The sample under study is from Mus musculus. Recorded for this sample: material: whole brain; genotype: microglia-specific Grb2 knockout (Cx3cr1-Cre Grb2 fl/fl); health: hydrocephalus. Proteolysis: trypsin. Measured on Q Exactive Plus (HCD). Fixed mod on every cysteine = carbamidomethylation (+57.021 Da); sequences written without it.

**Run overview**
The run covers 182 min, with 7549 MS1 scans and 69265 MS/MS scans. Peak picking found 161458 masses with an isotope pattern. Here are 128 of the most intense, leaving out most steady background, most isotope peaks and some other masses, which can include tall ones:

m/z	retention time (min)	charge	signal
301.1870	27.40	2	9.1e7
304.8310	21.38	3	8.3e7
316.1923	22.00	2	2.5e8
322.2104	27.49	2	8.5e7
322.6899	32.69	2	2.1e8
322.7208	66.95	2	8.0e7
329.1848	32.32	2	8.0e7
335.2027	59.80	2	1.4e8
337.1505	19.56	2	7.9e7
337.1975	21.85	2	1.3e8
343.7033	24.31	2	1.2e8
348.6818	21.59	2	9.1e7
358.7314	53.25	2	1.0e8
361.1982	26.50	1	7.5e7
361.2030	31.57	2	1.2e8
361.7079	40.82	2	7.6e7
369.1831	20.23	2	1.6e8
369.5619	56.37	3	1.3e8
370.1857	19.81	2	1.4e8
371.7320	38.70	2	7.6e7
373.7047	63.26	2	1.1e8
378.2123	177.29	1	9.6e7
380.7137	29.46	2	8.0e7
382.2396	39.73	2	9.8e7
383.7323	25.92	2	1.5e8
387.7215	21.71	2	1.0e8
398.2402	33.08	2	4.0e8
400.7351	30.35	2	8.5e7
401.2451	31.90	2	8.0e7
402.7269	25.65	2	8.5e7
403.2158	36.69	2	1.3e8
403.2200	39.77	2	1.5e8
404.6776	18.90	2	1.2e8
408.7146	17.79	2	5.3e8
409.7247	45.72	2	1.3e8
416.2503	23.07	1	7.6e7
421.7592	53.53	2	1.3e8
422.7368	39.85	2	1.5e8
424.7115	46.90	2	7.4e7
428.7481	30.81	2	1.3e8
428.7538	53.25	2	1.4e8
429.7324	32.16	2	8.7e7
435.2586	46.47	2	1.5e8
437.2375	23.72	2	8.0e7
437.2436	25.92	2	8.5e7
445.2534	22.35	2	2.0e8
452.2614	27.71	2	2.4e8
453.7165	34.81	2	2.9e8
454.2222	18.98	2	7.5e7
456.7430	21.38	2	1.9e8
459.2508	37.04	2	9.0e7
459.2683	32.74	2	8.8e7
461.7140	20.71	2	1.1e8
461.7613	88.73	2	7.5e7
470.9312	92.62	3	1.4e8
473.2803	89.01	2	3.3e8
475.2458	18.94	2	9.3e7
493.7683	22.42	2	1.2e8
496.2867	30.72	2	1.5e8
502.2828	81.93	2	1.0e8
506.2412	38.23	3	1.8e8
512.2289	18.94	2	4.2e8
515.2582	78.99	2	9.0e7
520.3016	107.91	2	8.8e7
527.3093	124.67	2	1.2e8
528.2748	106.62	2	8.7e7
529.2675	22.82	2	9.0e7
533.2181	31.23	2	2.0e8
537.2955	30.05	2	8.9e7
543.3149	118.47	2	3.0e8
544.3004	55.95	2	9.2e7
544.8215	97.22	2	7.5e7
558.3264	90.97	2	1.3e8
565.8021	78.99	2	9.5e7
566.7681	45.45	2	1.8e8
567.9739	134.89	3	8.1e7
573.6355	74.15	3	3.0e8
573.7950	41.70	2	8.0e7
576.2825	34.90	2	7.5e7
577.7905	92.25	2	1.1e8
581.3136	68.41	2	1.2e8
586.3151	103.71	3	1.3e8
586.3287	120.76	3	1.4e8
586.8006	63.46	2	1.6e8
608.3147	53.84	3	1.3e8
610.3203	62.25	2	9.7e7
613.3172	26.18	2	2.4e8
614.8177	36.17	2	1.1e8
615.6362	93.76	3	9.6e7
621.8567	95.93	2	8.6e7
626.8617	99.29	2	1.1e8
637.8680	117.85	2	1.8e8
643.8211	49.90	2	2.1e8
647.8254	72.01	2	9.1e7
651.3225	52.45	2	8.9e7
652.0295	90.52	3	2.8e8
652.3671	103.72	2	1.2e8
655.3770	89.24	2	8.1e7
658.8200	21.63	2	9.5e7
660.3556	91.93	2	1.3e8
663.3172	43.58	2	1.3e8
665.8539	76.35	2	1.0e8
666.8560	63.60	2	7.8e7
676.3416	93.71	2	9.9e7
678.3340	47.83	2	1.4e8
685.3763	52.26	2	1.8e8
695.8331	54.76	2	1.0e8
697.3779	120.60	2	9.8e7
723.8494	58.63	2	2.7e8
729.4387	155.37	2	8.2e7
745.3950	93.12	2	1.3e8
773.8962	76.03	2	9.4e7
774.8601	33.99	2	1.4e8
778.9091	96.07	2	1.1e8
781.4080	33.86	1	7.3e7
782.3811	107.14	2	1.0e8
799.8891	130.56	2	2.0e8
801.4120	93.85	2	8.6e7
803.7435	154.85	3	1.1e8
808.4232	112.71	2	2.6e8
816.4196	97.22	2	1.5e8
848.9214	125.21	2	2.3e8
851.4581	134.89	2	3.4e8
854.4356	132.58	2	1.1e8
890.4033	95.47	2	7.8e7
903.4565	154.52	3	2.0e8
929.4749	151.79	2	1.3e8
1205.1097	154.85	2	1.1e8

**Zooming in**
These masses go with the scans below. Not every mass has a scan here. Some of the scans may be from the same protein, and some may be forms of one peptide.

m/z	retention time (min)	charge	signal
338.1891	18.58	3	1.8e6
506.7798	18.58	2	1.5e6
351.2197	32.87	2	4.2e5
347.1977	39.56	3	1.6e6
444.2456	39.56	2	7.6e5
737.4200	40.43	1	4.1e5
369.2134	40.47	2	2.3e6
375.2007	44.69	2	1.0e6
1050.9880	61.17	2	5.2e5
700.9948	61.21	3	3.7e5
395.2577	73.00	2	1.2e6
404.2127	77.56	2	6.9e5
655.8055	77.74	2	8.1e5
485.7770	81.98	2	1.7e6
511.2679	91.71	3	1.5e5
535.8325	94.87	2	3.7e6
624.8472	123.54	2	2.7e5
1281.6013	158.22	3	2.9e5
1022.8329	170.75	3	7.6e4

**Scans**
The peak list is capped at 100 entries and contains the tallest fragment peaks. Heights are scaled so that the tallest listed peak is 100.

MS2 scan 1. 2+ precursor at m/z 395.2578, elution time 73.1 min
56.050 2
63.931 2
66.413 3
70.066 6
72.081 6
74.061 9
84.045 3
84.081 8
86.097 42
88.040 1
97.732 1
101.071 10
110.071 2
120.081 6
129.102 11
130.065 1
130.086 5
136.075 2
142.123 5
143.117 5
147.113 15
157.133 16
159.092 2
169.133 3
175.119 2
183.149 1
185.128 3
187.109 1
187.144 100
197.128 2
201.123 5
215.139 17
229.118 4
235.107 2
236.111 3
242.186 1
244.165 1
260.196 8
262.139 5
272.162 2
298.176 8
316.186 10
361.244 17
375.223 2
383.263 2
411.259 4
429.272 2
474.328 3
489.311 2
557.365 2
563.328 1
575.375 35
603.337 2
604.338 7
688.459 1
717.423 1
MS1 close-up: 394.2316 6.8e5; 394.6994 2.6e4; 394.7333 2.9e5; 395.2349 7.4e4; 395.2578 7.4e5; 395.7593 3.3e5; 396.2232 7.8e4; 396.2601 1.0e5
Candidates, best first: {"TITITLK": "confident"}
Protein: Synaptojanin-1 (Synj1, Q8CHC4)
Labelled peaks: 147.113 [y1]; 260.196 [y2]; 361.244 [y3]; 474.328 [y4]; 575.375 [y5]; 688.459 [y6]; 215.139 [b2]; 316.186 [b3]; 429.272 [b4]; 129.102 [y1-H2O]; 130.086 [y1-NH3]; 242.186 [y2-H2O]; 557.365 [y5-H2O]; 197.128 [b2-H2O]; 298.176 [b3-H2O]; 411.259 [b4-H2O]; 74.061 [a1]; 187.144 [a2]; 84.081 [Imm-K-NH3]; 86.097 [Imm-L/I]

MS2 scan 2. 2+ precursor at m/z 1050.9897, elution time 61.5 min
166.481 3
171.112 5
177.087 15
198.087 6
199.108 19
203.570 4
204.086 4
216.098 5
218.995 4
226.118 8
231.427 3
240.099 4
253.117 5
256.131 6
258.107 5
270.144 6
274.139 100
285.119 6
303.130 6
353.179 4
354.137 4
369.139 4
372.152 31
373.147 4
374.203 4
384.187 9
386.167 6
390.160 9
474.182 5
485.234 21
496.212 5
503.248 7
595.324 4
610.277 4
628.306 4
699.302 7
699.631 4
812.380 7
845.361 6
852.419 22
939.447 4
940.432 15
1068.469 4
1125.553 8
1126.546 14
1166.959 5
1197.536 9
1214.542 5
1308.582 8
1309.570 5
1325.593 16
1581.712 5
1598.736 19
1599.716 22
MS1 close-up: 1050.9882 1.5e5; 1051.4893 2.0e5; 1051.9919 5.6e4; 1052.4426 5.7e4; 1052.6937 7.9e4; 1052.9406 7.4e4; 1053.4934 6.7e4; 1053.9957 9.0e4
Candidates, best first: {"SSQSLPSDSSPQLQQEQPTG": "fairly confident"}
Protein: Synaptojanin-1 (Synj1, Q8CHC4)
Labelled peaks: 177.087 [y2]; 274.139 [y3]; 1125.553 [y10]; 1598.736 [y15]; 303.130 [b3]; 390.160 [b4]; 503.248 [b5]; 256.131 [y3-H2O]; 384.187 [y4-H2O]; 1581.712 [y15-NH3]; 285.119 [b3-H2O]; 372.152 [b4-H2O]; 485.234 [b5-H2O]; 171.112 [PT-CO internal]; 198.087 [SQ-H2O internal]; 199.108 [PT internal]; 216.098 [SQ internal]; 226.118 [PQ internal]; 240.099 [QE-H2O internal]; 258.107 [QE internal]; 386.167 [QQE internal]; 474.182 [PSDSS internal]; 595.324 [PQLQQ internal]

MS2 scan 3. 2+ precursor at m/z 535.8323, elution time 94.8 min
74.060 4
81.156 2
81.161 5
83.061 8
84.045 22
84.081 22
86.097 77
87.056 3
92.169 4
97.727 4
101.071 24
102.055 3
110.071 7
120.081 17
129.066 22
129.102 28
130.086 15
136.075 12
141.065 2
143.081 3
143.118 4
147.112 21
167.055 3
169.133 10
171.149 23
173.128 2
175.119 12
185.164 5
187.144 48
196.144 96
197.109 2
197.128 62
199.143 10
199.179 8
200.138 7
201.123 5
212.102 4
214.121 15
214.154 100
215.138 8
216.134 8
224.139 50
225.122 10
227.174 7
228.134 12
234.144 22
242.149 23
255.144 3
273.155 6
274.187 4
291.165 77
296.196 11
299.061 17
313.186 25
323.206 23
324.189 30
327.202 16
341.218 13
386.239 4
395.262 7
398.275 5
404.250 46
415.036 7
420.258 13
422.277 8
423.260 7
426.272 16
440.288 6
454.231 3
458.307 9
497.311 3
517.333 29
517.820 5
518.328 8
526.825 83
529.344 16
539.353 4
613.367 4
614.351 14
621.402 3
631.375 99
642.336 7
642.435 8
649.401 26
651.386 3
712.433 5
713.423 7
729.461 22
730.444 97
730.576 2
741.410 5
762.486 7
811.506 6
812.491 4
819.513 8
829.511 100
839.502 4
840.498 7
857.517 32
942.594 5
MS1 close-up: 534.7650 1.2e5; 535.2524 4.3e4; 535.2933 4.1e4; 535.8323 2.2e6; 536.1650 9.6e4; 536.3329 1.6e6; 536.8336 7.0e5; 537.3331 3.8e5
Candidates, best first: {"QIVVNLLGSK": "confident"}
Protein: Synaptojanin-1 (Synj1, Q8CHC4)
Labelled peaks: 147.112 [y1]; 234.144 [y2]; 291.165 [y3]; 404.250 [y4]; 517.333 [y5]; 631.375 [y6]; 730.444 [y7]; 829.511 [y8]; 942.594 [y9]; 242.149 [b2]; 341.218 [b3]; 440.288 [b4]; 129.102 [y1-H2O]; 130.086 [y1-NH3]; 216.134 [y2-H2O]; 273.155 [y3-H2O]; 386.239 [y4-H2O]; 613.367 [y6-H2O]; 614.351 [y6-NH3]; 712.433 [y7-H2O]; 713.423 [y7-NH3]; 811.506 [y8-H2O]; 812.491 [y8-NH3]; 224.139 [b2-H2O]; 225.122 [b2-NH3]; 323.206 [b3-H2O]; 324.189 [b3-NH3]; 422.277 [b4-H2O]; 423.260 [b4-NH3]; 649.401 [b6-H2O]; 762.486 [b7-H2O]; 819.513 [b8-H2O]; 101.071 [a1]; 214.154 [a2]; 526.825 [parent-H2O++]; 171.149 [VV-CO internal]; 199.143 [VV internal]; 199.179 [LL-CO internal]; 200.138 [NL-CO internal]; 227.174 [LL internal]; 228.134 [NL internal]; 313.186 [VVN internal]; 327.202 [VNL internal]; 426.272 [IVVN internal]; 84.045 [Imm-Q-NH3]; 84.081 [Imm-K-NH3]; 86.097 [Imm-L/I]; 87.056 [Imm-N]

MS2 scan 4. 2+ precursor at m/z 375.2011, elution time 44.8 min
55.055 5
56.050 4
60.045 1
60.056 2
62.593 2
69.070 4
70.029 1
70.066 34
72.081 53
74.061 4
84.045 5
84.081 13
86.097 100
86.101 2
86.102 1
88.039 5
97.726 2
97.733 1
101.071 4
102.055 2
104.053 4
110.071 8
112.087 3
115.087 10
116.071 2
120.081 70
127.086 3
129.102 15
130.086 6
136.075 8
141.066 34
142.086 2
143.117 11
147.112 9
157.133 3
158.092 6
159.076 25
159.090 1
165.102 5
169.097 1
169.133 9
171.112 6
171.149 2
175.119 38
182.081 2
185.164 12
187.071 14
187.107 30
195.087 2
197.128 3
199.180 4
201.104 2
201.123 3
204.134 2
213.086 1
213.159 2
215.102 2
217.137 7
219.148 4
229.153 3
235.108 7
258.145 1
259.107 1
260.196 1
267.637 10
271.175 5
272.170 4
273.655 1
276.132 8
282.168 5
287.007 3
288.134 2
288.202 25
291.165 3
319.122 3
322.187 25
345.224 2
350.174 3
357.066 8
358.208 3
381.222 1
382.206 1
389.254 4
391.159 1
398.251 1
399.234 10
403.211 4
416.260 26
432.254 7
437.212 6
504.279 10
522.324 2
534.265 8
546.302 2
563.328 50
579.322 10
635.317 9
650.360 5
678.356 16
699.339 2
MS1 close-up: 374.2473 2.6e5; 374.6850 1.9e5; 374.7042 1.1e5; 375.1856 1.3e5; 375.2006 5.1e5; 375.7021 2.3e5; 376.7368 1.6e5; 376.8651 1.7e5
Candidates, best first: {"ADFGLAR": "fairly confident", "ADFGALR": "doubtful"}
Protein: Cyclin-dependent kinase 5 (Cdk5, P49615) (or a close relative)
Labelled peaks for the first candidate: 175.119 [y1]; 416.260 [y4]; 563.328 [y5]; 282.168 [y5++]; 678.356 [y6]; 187.071 [b2]; 391.159 [b4]; 158.092 [y1-NH3]; 398.251 [y4-H2O]; 399.234 [y4-NH3]; 546.302 [y5-NH3]; 273.655 [y5-NH3++]; 159.076 [a2]; 86.097 [Imm-L/I]; 88.039 [Imm-D]; 112.087 [Imm-R-NH3]; 120.081 [Imm-F]

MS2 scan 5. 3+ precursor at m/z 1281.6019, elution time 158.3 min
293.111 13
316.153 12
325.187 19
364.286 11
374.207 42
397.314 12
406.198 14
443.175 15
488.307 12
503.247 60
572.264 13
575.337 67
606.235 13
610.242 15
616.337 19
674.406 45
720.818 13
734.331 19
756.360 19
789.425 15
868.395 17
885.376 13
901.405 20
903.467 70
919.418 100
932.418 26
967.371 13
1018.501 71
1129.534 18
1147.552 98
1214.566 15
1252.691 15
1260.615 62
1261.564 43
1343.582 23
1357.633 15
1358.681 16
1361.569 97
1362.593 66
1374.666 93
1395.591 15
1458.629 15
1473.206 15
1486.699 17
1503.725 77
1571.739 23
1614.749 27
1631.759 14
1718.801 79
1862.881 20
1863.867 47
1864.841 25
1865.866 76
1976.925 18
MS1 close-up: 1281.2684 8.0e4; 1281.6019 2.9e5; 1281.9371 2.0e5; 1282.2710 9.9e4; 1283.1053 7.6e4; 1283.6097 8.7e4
Candidates, best first: {"FTYSEKYPDETPLYEIFSQENLEDNDVSDILK as its M+1 isotope": "confident"}
Protein: RWD domain-containing protein 1 (Rwdd1, Q9CQK7)
Labelled peaks: 488.307 [y4]; 575.337 [y5]; 674.406 [y6]; 789.425 [y7]; 903.467 [y8]; 1018.501 [y9]; 1147.552 [y10]; 1260.615 [y11]; 1374.666 [y12]; 1503.725 [y13]; 1631.759 [y14]; 1718.801 [y15]; 1865.866 [y16]; 756.360 [b6]; 919.418 [b7]; 1361.569 [b11]; 1458.629 [b12]; 1571.739 [b13]; 1863.867 [b15]; 932.418 [b15++]; 1976.925 [b16]; 1129.534 [y10-H2O]; 1357.633 [y12-NH3]; 1486.699 [y13-NH3]; 1614.749 [y14-NH3]; 610.242 [b5-H2O]; 901.405 [b7-H2O]; 1343.582 [b11-H2O]; 720.818 [b12-H2O++]; 293.111 [YE internal]; 374.207 [PLY internal]; 406.198 [LYE internal]; 443.175 [PDET internal]; 503.247 [PLYE internal]

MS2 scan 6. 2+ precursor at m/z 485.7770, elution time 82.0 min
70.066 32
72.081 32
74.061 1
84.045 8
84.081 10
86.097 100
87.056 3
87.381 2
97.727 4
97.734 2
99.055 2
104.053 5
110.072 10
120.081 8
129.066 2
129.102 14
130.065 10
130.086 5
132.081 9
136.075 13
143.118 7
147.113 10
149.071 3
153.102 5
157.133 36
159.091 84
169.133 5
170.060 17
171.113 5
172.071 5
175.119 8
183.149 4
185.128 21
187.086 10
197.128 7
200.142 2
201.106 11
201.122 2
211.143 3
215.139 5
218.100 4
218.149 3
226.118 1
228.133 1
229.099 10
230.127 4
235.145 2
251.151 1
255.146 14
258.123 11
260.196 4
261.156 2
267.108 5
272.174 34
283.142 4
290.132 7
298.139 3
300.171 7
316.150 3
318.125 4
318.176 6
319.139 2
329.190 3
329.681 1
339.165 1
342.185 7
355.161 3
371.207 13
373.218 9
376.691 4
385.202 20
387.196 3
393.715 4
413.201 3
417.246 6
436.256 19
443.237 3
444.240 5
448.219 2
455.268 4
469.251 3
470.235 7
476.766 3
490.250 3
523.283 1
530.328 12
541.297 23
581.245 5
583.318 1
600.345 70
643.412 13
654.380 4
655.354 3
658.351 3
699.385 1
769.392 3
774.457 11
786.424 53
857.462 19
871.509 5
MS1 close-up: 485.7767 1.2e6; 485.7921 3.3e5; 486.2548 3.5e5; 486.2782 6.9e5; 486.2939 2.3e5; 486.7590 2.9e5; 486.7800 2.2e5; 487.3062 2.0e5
Candidates, best first: {"LAWINTPR": "confident"}
Protein: Thioredoxin-dependent peroxide reductase, mitochondrial (Prdx3, P20108) (or a close relative)
Labelled peaks: 175.119 [y1]; 272.174 [y2]; 373.218 [y3]; 600.345 [y5]; 786.424 [y6]; 393.715 [y6++]; 857.462 [y7]; 185.128 [b2]; 371.207 [b3]; 699.385 [b6]; 255.146 [y2-NH3]; 469.251 [y4-H2O]; 470.235 [y4-NH3]; 583.318 [y5-NH3]; 769.392 [y6-NH3]; 385.202 [y6-NH3++]; 157.133 [a2]; 476.766 [parent-H2O++]; 228.133 [IN internal]; 230.127 [AW-CO internal]; 258.123 [AW internal]; 300.171 [WI internal]; 70.066 [Imm-P]; 74.061 [Imm-T]; 86.097 [Imm-L/I]; 87.056 [Imm-N]; 159.091 [Imm-W]

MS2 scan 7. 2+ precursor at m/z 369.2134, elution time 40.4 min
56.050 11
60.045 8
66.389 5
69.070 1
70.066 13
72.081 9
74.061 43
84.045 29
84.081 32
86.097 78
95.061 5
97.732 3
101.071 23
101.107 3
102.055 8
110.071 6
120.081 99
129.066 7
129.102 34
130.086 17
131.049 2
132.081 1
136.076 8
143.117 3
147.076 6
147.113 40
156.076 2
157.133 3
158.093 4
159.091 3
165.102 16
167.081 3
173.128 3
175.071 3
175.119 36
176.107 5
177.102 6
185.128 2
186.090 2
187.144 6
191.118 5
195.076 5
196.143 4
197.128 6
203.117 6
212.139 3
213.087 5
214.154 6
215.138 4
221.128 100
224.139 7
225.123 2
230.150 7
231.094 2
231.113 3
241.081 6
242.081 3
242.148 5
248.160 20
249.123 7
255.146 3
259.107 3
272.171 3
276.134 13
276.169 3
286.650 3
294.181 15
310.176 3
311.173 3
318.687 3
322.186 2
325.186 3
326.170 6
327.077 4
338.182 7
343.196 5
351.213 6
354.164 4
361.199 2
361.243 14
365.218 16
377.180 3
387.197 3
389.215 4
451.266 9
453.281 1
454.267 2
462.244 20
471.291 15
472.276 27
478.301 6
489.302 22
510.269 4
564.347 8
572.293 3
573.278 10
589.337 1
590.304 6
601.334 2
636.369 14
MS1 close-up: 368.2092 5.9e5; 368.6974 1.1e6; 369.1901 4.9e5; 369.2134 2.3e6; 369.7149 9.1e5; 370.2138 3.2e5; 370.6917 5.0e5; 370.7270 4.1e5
Candidates, best first: {"TFAGLTK": "fairly confident"}
Protein: Protein ELFN1 (Elfn1, Q8C8T7)
Labelled peaks: 147.113 [y1]; 248.160 [y2]; 361.243 [y3]; 489.302 [y5]; 636.369 [y6]; 318.687 [y6++]; 249.123 [b2]; 377.180 [b4]; 129.102 [y1-H2O]; 130.086 [y1-NH3]; 230.150 [y2-H2O]; 471.291 [y5-H2O]; 472.276 [y5-NH3]; 310.176 [y6-NH3++]; 231.113 [b2-H2O]; 74.061 [a1]; 221.128 [a2]; 101.071 [AG-CO internal]; 129.066 [AG internal]; 187.144 [LT-CO internal]; 197.128 [LT-H2O internal]; 215.138 [LT internal]; 242.148 [AGL internal]; 276.134 [FAG internal]; 343.196 [AGLT internal]; 389.215 [FAGL internal]; 84.081 [Imm-K-NH3]; 86.097 [Imm-L/I]; 101.107 [Imm-K]; 120.081 [Imm-F]

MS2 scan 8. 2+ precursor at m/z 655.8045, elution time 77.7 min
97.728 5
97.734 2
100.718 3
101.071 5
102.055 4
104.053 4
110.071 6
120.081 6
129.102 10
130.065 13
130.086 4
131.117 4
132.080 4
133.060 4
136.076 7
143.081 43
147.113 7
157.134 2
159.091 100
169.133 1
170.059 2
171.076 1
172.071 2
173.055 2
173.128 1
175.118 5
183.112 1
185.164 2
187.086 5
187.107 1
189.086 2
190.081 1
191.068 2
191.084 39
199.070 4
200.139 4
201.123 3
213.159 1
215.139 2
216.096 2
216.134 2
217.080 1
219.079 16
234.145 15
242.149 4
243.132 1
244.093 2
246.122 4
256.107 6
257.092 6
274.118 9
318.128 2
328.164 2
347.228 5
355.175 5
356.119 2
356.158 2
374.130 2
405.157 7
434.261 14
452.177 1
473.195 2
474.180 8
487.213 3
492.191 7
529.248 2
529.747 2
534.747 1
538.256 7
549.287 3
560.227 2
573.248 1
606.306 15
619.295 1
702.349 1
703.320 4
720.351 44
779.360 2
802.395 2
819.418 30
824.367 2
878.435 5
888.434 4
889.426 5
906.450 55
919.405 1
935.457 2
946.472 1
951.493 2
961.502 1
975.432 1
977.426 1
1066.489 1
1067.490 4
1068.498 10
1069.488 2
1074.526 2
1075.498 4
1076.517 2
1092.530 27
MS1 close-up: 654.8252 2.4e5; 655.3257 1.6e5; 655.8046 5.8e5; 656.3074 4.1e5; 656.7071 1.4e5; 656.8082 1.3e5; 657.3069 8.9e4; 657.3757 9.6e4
Candidates, best first: {"SMWSVNGDSISK": "confident"}
Protein: Synaptojanin-1 (Synj1, Q8CHC4)
Labelled peaks: 147.113 [y1]; 234.145 [y2]; 347.228 [y3]; 434.261 [y4]; 549.287 [y5]; 606.306 [y6]; 720.351 [y7]; 819.418 [y8]; 906.450 [y9]; 1092.530 [y10]; 219.079 [b2]; 405.157 [b3]; 492.191 [b4]; 129.102 [y1-H2O]; 130.086 [y1-NH3]; 216.134 [y2-H2O]; 703.320 [y7-NH3]; 802.395 [y8-NH3]; 888.434 [y9-H2O]; 889.426 [y9-NH3]; 1074.526 [y10-H2O]; 1075.498 [y10-NH3]; 538.256 [y10-NH3++]; 474.180 [b4-H2O]; 573.248 [b5-H2O]; 191.084 [a2]; 172.071 [NG internal]; 173.055 [GD internal]; 173.128 [SI-CO internal]; 183.112 [SI-H2O internal]; 187.107 [SV internal]; 201.123 [SI internal]; 246.122 [WS-CO internal]; 256.107 [WS-H2O internal]; 274.118 [WS internal]; 318.128 [MW internal]; 374.130 [NGDS internal]; 104.053 [Imm-M]; 159.091 [Imm-W]

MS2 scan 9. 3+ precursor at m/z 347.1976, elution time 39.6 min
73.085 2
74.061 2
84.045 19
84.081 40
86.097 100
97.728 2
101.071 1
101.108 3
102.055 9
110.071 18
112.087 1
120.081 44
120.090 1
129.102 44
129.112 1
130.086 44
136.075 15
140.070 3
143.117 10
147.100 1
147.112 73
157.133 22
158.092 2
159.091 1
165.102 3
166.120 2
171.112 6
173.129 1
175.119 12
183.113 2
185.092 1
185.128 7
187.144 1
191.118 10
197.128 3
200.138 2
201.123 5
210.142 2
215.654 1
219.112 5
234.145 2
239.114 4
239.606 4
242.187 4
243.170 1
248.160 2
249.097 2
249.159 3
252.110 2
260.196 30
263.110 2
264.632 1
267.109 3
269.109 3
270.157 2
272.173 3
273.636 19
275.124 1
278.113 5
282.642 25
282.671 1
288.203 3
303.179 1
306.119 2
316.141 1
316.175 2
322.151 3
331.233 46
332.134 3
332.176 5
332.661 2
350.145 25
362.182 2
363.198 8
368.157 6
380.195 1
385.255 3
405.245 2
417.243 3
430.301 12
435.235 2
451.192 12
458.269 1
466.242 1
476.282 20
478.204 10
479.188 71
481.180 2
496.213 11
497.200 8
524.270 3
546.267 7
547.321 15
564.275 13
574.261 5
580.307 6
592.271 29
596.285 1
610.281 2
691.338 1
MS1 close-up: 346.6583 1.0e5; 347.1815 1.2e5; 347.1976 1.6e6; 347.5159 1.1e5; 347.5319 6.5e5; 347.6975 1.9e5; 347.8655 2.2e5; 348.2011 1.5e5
Candidates, best first: {"ETHEIVALK": "leaning", "ETHEIVAIK": "doubtful"}
Protein: Cyclin-dependent kinase 5 (Cdk5, P49615) (or a close relative)
Labelled peaks for the first candidate: 147.112 [y1]; 74.061 [y1++]; 260.196 [y2]; 331.233 [y3]; 166.120 [y3++]; 430.301 [y4]; 215.654 [y4++]; 405.245 [y7++]; 368.157 [b3]; 497.200 [b4]; 610.281 [b5]; 129.102 [y1-H2O]; 130.086 [y1-NH3]; 242.187 [y2-H2O]; 243.170 [y2-NH3]; 350.145 [b3-H2O]; 479.188 [b4-H2O]; 592.271 [b5-H2O]; 691.338 [b6-H2O]; 102.055 [a1]; 143.117 [VA-CO internal]; 157.133 [AL-CO internal]; 171.112 [VA internal]; 185.128 [AL internal]; 239.114 [TH internal]; 249.097 [HE-H2O internal]; 267.109 [HE internal]; 362.182 [HEI-H2O internal]; 380.195 [HEI internal]; 84.045 [Imm-E-H2O]; 84.081 [Imm-K-NH3]; 86.097 [Imm-L/I]; 101.108 [Imm-K]; 110.071 [Imm-H]

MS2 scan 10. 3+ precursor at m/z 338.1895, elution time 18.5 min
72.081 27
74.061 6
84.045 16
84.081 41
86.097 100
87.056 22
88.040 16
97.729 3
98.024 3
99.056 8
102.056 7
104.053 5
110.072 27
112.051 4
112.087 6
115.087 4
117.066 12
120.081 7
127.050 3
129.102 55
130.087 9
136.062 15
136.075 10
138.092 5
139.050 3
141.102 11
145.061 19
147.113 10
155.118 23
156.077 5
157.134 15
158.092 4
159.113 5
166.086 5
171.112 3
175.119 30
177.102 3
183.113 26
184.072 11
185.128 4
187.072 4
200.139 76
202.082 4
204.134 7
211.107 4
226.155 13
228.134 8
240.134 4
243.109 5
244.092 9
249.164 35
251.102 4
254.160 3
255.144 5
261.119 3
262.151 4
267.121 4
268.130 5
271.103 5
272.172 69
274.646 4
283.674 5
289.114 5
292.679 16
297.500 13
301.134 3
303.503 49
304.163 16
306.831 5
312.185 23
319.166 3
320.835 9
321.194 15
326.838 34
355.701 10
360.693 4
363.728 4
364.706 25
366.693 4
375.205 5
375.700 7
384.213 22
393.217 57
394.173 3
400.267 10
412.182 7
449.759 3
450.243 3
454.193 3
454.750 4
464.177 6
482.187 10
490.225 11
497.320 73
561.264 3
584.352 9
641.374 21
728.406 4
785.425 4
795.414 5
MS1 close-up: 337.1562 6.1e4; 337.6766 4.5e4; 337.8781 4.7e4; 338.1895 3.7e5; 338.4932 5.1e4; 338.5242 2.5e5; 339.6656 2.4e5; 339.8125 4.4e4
Candidates, best first: {"NLGSGSPKPR": "confident"}
Protein: Dihydropyrimidinase-related protein 2 (Dpysl2, A0AAQ4VMY7)
Labelled peaks: 175.119 [y1]; 272.172 [y2]; 400.267 [y3]; 497.320 [y4]; 249.164 [y4++]; 584.352 [y5]; 292.679 [y5++]; 641.374 [y6]; 321.194 [y6++]; 728.406 [y7]; 364.706 [y7++]; 785.425 [y8]; 393.217 [y8++]; 449.759 [y9++]; 228.134 [b2]; 158.092 [y1-NH3]; 254.160 [y2-H2O]; 255.144 [y2-NH3]; 283.674 [y5-H2O++]; 312.185 [y6-H2O++]; 355.701 [y7-H2O++]; 384.213 [y8-H2O++]; 211.107 [b2-NH3]; 268.130 [b3-NH3]; 412.182 [b5-NH3]; 87.056 [a1]; 200.139 [a2]; 117.066 [GS-CO internal]; 127.050 [GS-H2O internal]; 145.061 [GS internal]; 171.112 [LG internal]; 184.072 [GSG-H2O internal]; 202.082 [GSG internal]; 226.155 [PK internal]; 289.114 [GSGS internal]; 84.081 [Imm-K-NH3]; 86.097 [Imm-L/I]; 112.087 [Imm-R-NH3]

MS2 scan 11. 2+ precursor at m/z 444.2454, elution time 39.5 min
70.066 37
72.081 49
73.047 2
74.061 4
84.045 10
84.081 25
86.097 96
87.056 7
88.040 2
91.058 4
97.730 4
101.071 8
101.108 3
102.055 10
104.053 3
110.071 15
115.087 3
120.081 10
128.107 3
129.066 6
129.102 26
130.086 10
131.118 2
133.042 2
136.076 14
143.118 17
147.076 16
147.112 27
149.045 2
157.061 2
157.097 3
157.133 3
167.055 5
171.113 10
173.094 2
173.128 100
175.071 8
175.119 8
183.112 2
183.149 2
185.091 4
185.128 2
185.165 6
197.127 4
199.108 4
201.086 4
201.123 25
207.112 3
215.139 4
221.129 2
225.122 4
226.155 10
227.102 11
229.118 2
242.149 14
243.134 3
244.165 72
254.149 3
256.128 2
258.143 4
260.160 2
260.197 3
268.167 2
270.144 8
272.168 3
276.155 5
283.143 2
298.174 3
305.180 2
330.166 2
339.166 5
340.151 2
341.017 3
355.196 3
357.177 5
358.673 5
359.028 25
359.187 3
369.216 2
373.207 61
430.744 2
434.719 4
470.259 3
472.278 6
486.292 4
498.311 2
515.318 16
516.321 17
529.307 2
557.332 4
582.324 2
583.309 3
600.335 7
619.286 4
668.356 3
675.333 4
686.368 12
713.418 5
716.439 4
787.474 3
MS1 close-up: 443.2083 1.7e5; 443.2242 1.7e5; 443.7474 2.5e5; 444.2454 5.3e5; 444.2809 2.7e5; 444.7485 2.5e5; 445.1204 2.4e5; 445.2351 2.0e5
Candidates, best first: {"SSLQLDPK": "confident"}
Protein: Arf-GAP with SH3 domain, ANK repeat and PH domain-containing protein 1 (Asap1, Q9QWY8)
Labelled peaks: 147.112 [y1]; 244.165 [y2]; 472.278 [y4]; 600.335 [y5]; 713.418 [y6]; 175.071 [b2]; 129.102 [y1-H2O]; 130.086 [y1-NH3]; 226.155 [y2-H2O]; 582.324 [y5-H2O]; 583.309 [y5-NH3]; 157.061 [b2-H2O]; 270.144 [b3-H2O]; 147.076 [a2]; 260.160 [a3]; 357.177 [QLD internal]; 470.259 [LQLD internal]; 70.066 [Imm-P]; 84.045 [Imm-Q-NH3]; 84.081 [Imm-K-NH3]; 86.097 [Imm-L/I]; 88.040 [Imm-D]; 101.071 [Imm-Q]; 101.108 [Imm-K]

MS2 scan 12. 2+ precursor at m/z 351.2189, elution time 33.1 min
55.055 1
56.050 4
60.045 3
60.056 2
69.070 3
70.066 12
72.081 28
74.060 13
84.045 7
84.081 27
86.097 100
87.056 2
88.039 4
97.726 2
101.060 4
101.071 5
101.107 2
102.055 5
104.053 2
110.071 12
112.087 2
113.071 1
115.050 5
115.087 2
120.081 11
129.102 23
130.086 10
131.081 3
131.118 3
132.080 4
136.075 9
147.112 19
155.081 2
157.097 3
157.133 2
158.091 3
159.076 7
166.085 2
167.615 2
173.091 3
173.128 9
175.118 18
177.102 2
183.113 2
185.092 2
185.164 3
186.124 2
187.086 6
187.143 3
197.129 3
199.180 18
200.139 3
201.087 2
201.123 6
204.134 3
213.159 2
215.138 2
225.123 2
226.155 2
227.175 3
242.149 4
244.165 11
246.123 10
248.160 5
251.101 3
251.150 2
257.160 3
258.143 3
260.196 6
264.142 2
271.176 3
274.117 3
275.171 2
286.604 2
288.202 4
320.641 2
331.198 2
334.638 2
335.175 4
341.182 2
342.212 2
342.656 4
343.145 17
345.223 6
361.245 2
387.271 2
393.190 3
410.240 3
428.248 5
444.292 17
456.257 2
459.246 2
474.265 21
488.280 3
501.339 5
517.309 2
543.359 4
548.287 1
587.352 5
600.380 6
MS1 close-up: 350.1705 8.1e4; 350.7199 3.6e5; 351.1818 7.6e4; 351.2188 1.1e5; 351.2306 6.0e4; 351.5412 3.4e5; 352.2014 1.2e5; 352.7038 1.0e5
Candidates, best first: {"TGVGVIR": "confident"}
Protein: Neuropilin and tolloid-like protein 2 (Neto2, Q8BNJ6)
Labelled peaks: 175.118 [y1]; 288.202 [y2]; 387.271 [y3]; 444.292 [y4]; 543.359 [y5]; 600.380 [y6]; 159.076 [b2]; 258.143 [b3]; 158.091 [y1-NH3]; 271.176 [y2-NH3]; 74.060 [a1]; 131.081 [a2]; 342.212 [parent-H2O++]; 72.081 [Imm-V]; 86.097 [Imm-L/I]; 112.087 [Imm-R-NH3]

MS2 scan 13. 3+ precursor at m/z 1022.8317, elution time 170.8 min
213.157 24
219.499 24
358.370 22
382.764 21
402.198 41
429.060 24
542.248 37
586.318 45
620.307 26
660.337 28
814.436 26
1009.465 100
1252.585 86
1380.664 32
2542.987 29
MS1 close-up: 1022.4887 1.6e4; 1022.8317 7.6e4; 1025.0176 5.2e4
Candidates, best first: {"SSNLLAVETASLEEQLQGWGEVM(ox)LMADK as its M+1 isotope": "doubtful", "SSNLLAVETASLEEQLQGWGEVMLM(ox)ADK as its M+1 isotope": "doubtful"}
Protein: ADP-ribosylation factor-like protein 6-interacting protein 1 (Arl6ip1, Q9JKW0), if the peptide is right
Labelled peaks for the first candidate: 1009.465 [y9]; 1252.585 [y11]; 402.198 [b4]; 586.318 [b6]; 814.436 [b8]; 660.337 [y6-CH4SO]; 1380.664 [y25-NH3++]

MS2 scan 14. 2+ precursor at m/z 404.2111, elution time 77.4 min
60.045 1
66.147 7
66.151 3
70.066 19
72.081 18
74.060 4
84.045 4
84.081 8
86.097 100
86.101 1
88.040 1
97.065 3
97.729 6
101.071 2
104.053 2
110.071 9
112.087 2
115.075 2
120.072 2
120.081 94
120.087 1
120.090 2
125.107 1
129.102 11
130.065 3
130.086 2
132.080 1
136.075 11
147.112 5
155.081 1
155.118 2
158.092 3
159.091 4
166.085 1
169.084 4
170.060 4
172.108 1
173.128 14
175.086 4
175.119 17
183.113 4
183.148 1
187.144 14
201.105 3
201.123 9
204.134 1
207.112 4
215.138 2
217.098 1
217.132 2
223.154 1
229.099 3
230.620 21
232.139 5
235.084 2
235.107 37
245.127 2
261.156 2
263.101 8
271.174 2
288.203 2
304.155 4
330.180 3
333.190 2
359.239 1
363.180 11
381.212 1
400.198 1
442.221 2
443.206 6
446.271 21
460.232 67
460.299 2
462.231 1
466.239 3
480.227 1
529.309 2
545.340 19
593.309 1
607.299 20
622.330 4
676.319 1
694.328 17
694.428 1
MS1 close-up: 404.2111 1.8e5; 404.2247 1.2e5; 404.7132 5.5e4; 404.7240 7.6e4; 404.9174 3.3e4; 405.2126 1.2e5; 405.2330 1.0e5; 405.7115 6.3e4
Candidates, best first: {"LSFPMGR": "confident"}
Protein: Synaptojanin-1 (Synj1, Q8CHC4)
Labelled peaks: 175.119 [y1]; 232.139 [y2]; 363.180 [y3]; 460.232 [y4]; 230.620 [y4++]; 607.299 [y5]; 304.155 [y5++]; 694.328 [y6]; 201.123 [b2]; 158.092 [y1-NH3]; 442.221 [y4-H2O]; 443.206 [y4-NH3]; 676.319 [y6-H2O]; 183.113 [b2-H2O]; 330.180 [b3-H2O]; 173.128 [a2]; 201.105 [PM-CO internal]; 207.112 [SF-CO internal]; 217.098 [SF-H2O internal]; 217.132 [FP-CO internal]; 229.099 [PM internal]; 235.107 [SF internal]; 245.127 [FP internal]; 60.045 [Imm-S]; 70.066 [Imm-P]; 86.097 [Imm-L/I]; 104.053 [Imm-M]; 112.087 [Imm-R-NH3]; 120.081 [Imm-F]

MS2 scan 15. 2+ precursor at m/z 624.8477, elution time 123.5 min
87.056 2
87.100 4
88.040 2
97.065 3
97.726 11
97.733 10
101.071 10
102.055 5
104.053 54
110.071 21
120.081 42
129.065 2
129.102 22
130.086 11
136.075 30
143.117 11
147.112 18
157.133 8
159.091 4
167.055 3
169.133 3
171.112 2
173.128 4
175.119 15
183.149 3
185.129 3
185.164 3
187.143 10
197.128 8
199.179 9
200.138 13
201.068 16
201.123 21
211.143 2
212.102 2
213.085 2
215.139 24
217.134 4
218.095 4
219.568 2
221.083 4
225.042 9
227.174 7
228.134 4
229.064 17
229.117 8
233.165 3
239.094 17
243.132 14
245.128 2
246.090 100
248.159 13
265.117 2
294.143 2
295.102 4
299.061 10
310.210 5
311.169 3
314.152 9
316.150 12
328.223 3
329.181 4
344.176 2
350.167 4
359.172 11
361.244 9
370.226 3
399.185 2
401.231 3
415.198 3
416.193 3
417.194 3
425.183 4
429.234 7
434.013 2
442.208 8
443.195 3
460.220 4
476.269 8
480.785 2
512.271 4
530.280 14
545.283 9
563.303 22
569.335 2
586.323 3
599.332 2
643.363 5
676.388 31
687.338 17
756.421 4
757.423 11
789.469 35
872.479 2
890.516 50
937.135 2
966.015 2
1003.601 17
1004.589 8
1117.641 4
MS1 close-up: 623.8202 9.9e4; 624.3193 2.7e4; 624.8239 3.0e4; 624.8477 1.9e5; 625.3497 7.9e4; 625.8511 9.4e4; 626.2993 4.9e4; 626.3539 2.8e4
Candidates, best first: {"MNITLLSDITK": "confident"}
Protein: Thioredoxin-dependent peroxide reductase, mitochondrial (Prdx3, P20108)
Labelled peaks: 147.112 [y1]; 248.159 [y2]; 361.244 [y3]; 476.269 [y4]; 563.303 [y5]; 676.388 [y6]; 789.469 [y7]; 890.516 [y8]; 1003.601 [y9]; 1117.641 [y10]; 246.090 [b2]; 359.172 [b3]; 460.220 [b4]; 129.102 [y1-H2O]; 130.086 [y1-NH3]; 229.064 [b2-NH3]; 442.208 [b4-H2O]; 443.195 [b4-NH3]; 218.095 [a2]; 173.128 [LS-CO internal]; 187.143 [IT-CO internal]; 197.128 [IT-H2O internal]; 199.179 [LL-CO internal]; 200.138 [NI-CO internal]; 201.123 [LS internal]; 215.139 [IT internal]; 227.174 [LL internal]; 228.134 [NI internal]; 229.117 [DI internal]; 310.210 [ITL-H2O internal]; 311.169 [NIT-H2O internal]; 316.150 [LSD internal]; 328.223 [ITL internal]; 329.181 [NIT internal]; 417.194 [SDIT internal]; 429.234 [LLSD internal]; 87.056 [Imm-N]; 88.040 [Imm-D]; 104.053 [Imm-M]

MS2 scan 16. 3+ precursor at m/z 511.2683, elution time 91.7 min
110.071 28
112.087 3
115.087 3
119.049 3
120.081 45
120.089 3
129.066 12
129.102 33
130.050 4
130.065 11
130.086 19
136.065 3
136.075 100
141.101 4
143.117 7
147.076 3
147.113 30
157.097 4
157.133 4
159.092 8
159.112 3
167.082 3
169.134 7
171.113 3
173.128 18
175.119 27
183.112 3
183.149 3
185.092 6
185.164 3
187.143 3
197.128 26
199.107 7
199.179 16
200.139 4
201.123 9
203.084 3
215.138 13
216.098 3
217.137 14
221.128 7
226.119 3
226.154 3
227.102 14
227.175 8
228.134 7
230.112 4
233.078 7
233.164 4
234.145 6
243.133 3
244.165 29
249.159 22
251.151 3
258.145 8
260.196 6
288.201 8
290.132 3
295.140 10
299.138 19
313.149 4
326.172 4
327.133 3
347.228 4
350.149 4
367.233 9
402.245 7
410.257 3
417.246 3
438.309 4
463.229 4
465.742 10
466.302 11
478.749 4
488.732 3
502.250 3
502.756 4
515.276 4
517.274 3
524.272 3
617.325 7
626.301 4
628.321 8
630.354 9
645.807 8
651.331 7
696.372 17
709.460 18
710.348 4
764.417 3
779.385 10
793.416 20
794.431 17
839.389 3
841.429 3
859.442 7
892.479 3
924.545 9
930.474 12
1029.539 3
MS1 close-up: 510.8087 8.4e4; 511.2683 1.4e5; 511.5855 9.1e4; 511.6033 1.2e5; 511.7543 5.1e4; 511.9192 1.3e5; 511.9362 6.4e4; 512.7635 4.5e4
Candidates, best first: {"LYPEVHYLDNIR": "confident"}
Protein: Ectopic P granules protein 5 homolog (Epg5, Q80TA9)
Labelled peaks: 175.119 [y1]; 288.201 [y2]; 402.245 [y3]; 517.274 [y4]; 630.354 [y5]; 793.416 [y6]; 930.474 [y7]; 465.742 [y7++]; 1029.539 [y8]; 515.276 [y8++]; 628.321 [y10++]; 249.159 [a2]; 326.172 [PEV internal]; 463.229 [PEVH internal]; 110.071 [Imm-H]; 112.087 [Imm-R-NH3]; 136.075 [Imm-Y]

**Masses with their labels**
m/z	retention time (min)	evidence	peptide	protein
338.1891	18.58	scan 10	NLGSGSPKPR	Dpysl2
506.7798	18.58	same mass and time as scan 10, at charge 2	NLGSGSPKPR	Dpysl2
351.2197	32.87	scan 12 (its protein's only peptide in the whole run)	TGVGVIR	Neto2 (rests on one peptide)
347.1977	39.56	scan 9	ETHEIVALK (I or L uncertain)	Cdk5 (or a close relative)
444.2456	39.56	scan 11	SSLQLDPK	Asap1
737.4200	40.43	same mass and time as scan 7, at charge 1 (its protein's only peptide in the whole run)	TFAGLTK	Elfn1 (rests on one peptide)
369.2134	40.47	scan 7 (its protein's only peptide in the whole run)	TFAGLTK	Elfn1 (rests on one peptide)
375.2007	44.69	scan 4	ADFGLAR	Cdk5 (or a close relative)
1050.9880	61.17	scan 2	SSQSLPSDSSPQLQQEQPTG	Synj1
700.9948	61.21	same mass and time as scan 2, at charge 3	SSQSLPSDSSPQLQQEQPTG	Synj1
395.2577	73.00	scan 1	TITITLK	Synj1
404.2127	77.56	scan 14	LSFPMGR	Synj1
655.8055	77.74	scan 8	SMWSVNGDSISK	Synj1
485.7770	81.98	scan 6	LAWINTPR	Prdx3 (or a close relative)
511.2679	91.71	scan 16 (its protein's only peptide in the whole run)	LYPEVHYLDNIR	Epg5 (rests on one peptide)
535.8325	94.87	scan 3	QIVVNLLGSK	Synj1
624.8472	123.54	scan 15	MNITLLSDITK	Prdx3
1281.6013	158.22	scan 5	FTYSEKYPDETPLYEIFSQENLEDNDVSDILK as its M+1 isotope	Rwdd1
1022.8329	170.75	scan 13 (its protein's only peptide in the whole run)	SSNLLAVETASLEEQLQGWGEVM(ox)LMADK as its M+1 isotope (only a guess)	Arl6ip1, if the peptide is right (rests on one peptide)

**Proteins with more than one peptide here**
- Scans 1, 2, 3, 8 and 14: 5 peptides of Synaptojanin-1 (Synj1, Q8CHC4). These scans cover residues 296-305, 427-438, 711-717, 963-969 and 1290-1309 of its 1574 residues.
- Scans 4 and 9: 2 peptides of Cyclin-dependent kinase 5 (Cdk5, P49615). These scans cover residues 25-33 and 143-149 of its 292 residues. Each could also come from a close relative.
- Scans 6 and 15: 2 peptides of Thioredoxin-dependent peroxide reductase, mitochondrial (Prdx3, P20108). These scans cover residues 142-149 and 157-167 of its 257 residues. 1 of the peptides could also come from a close relative.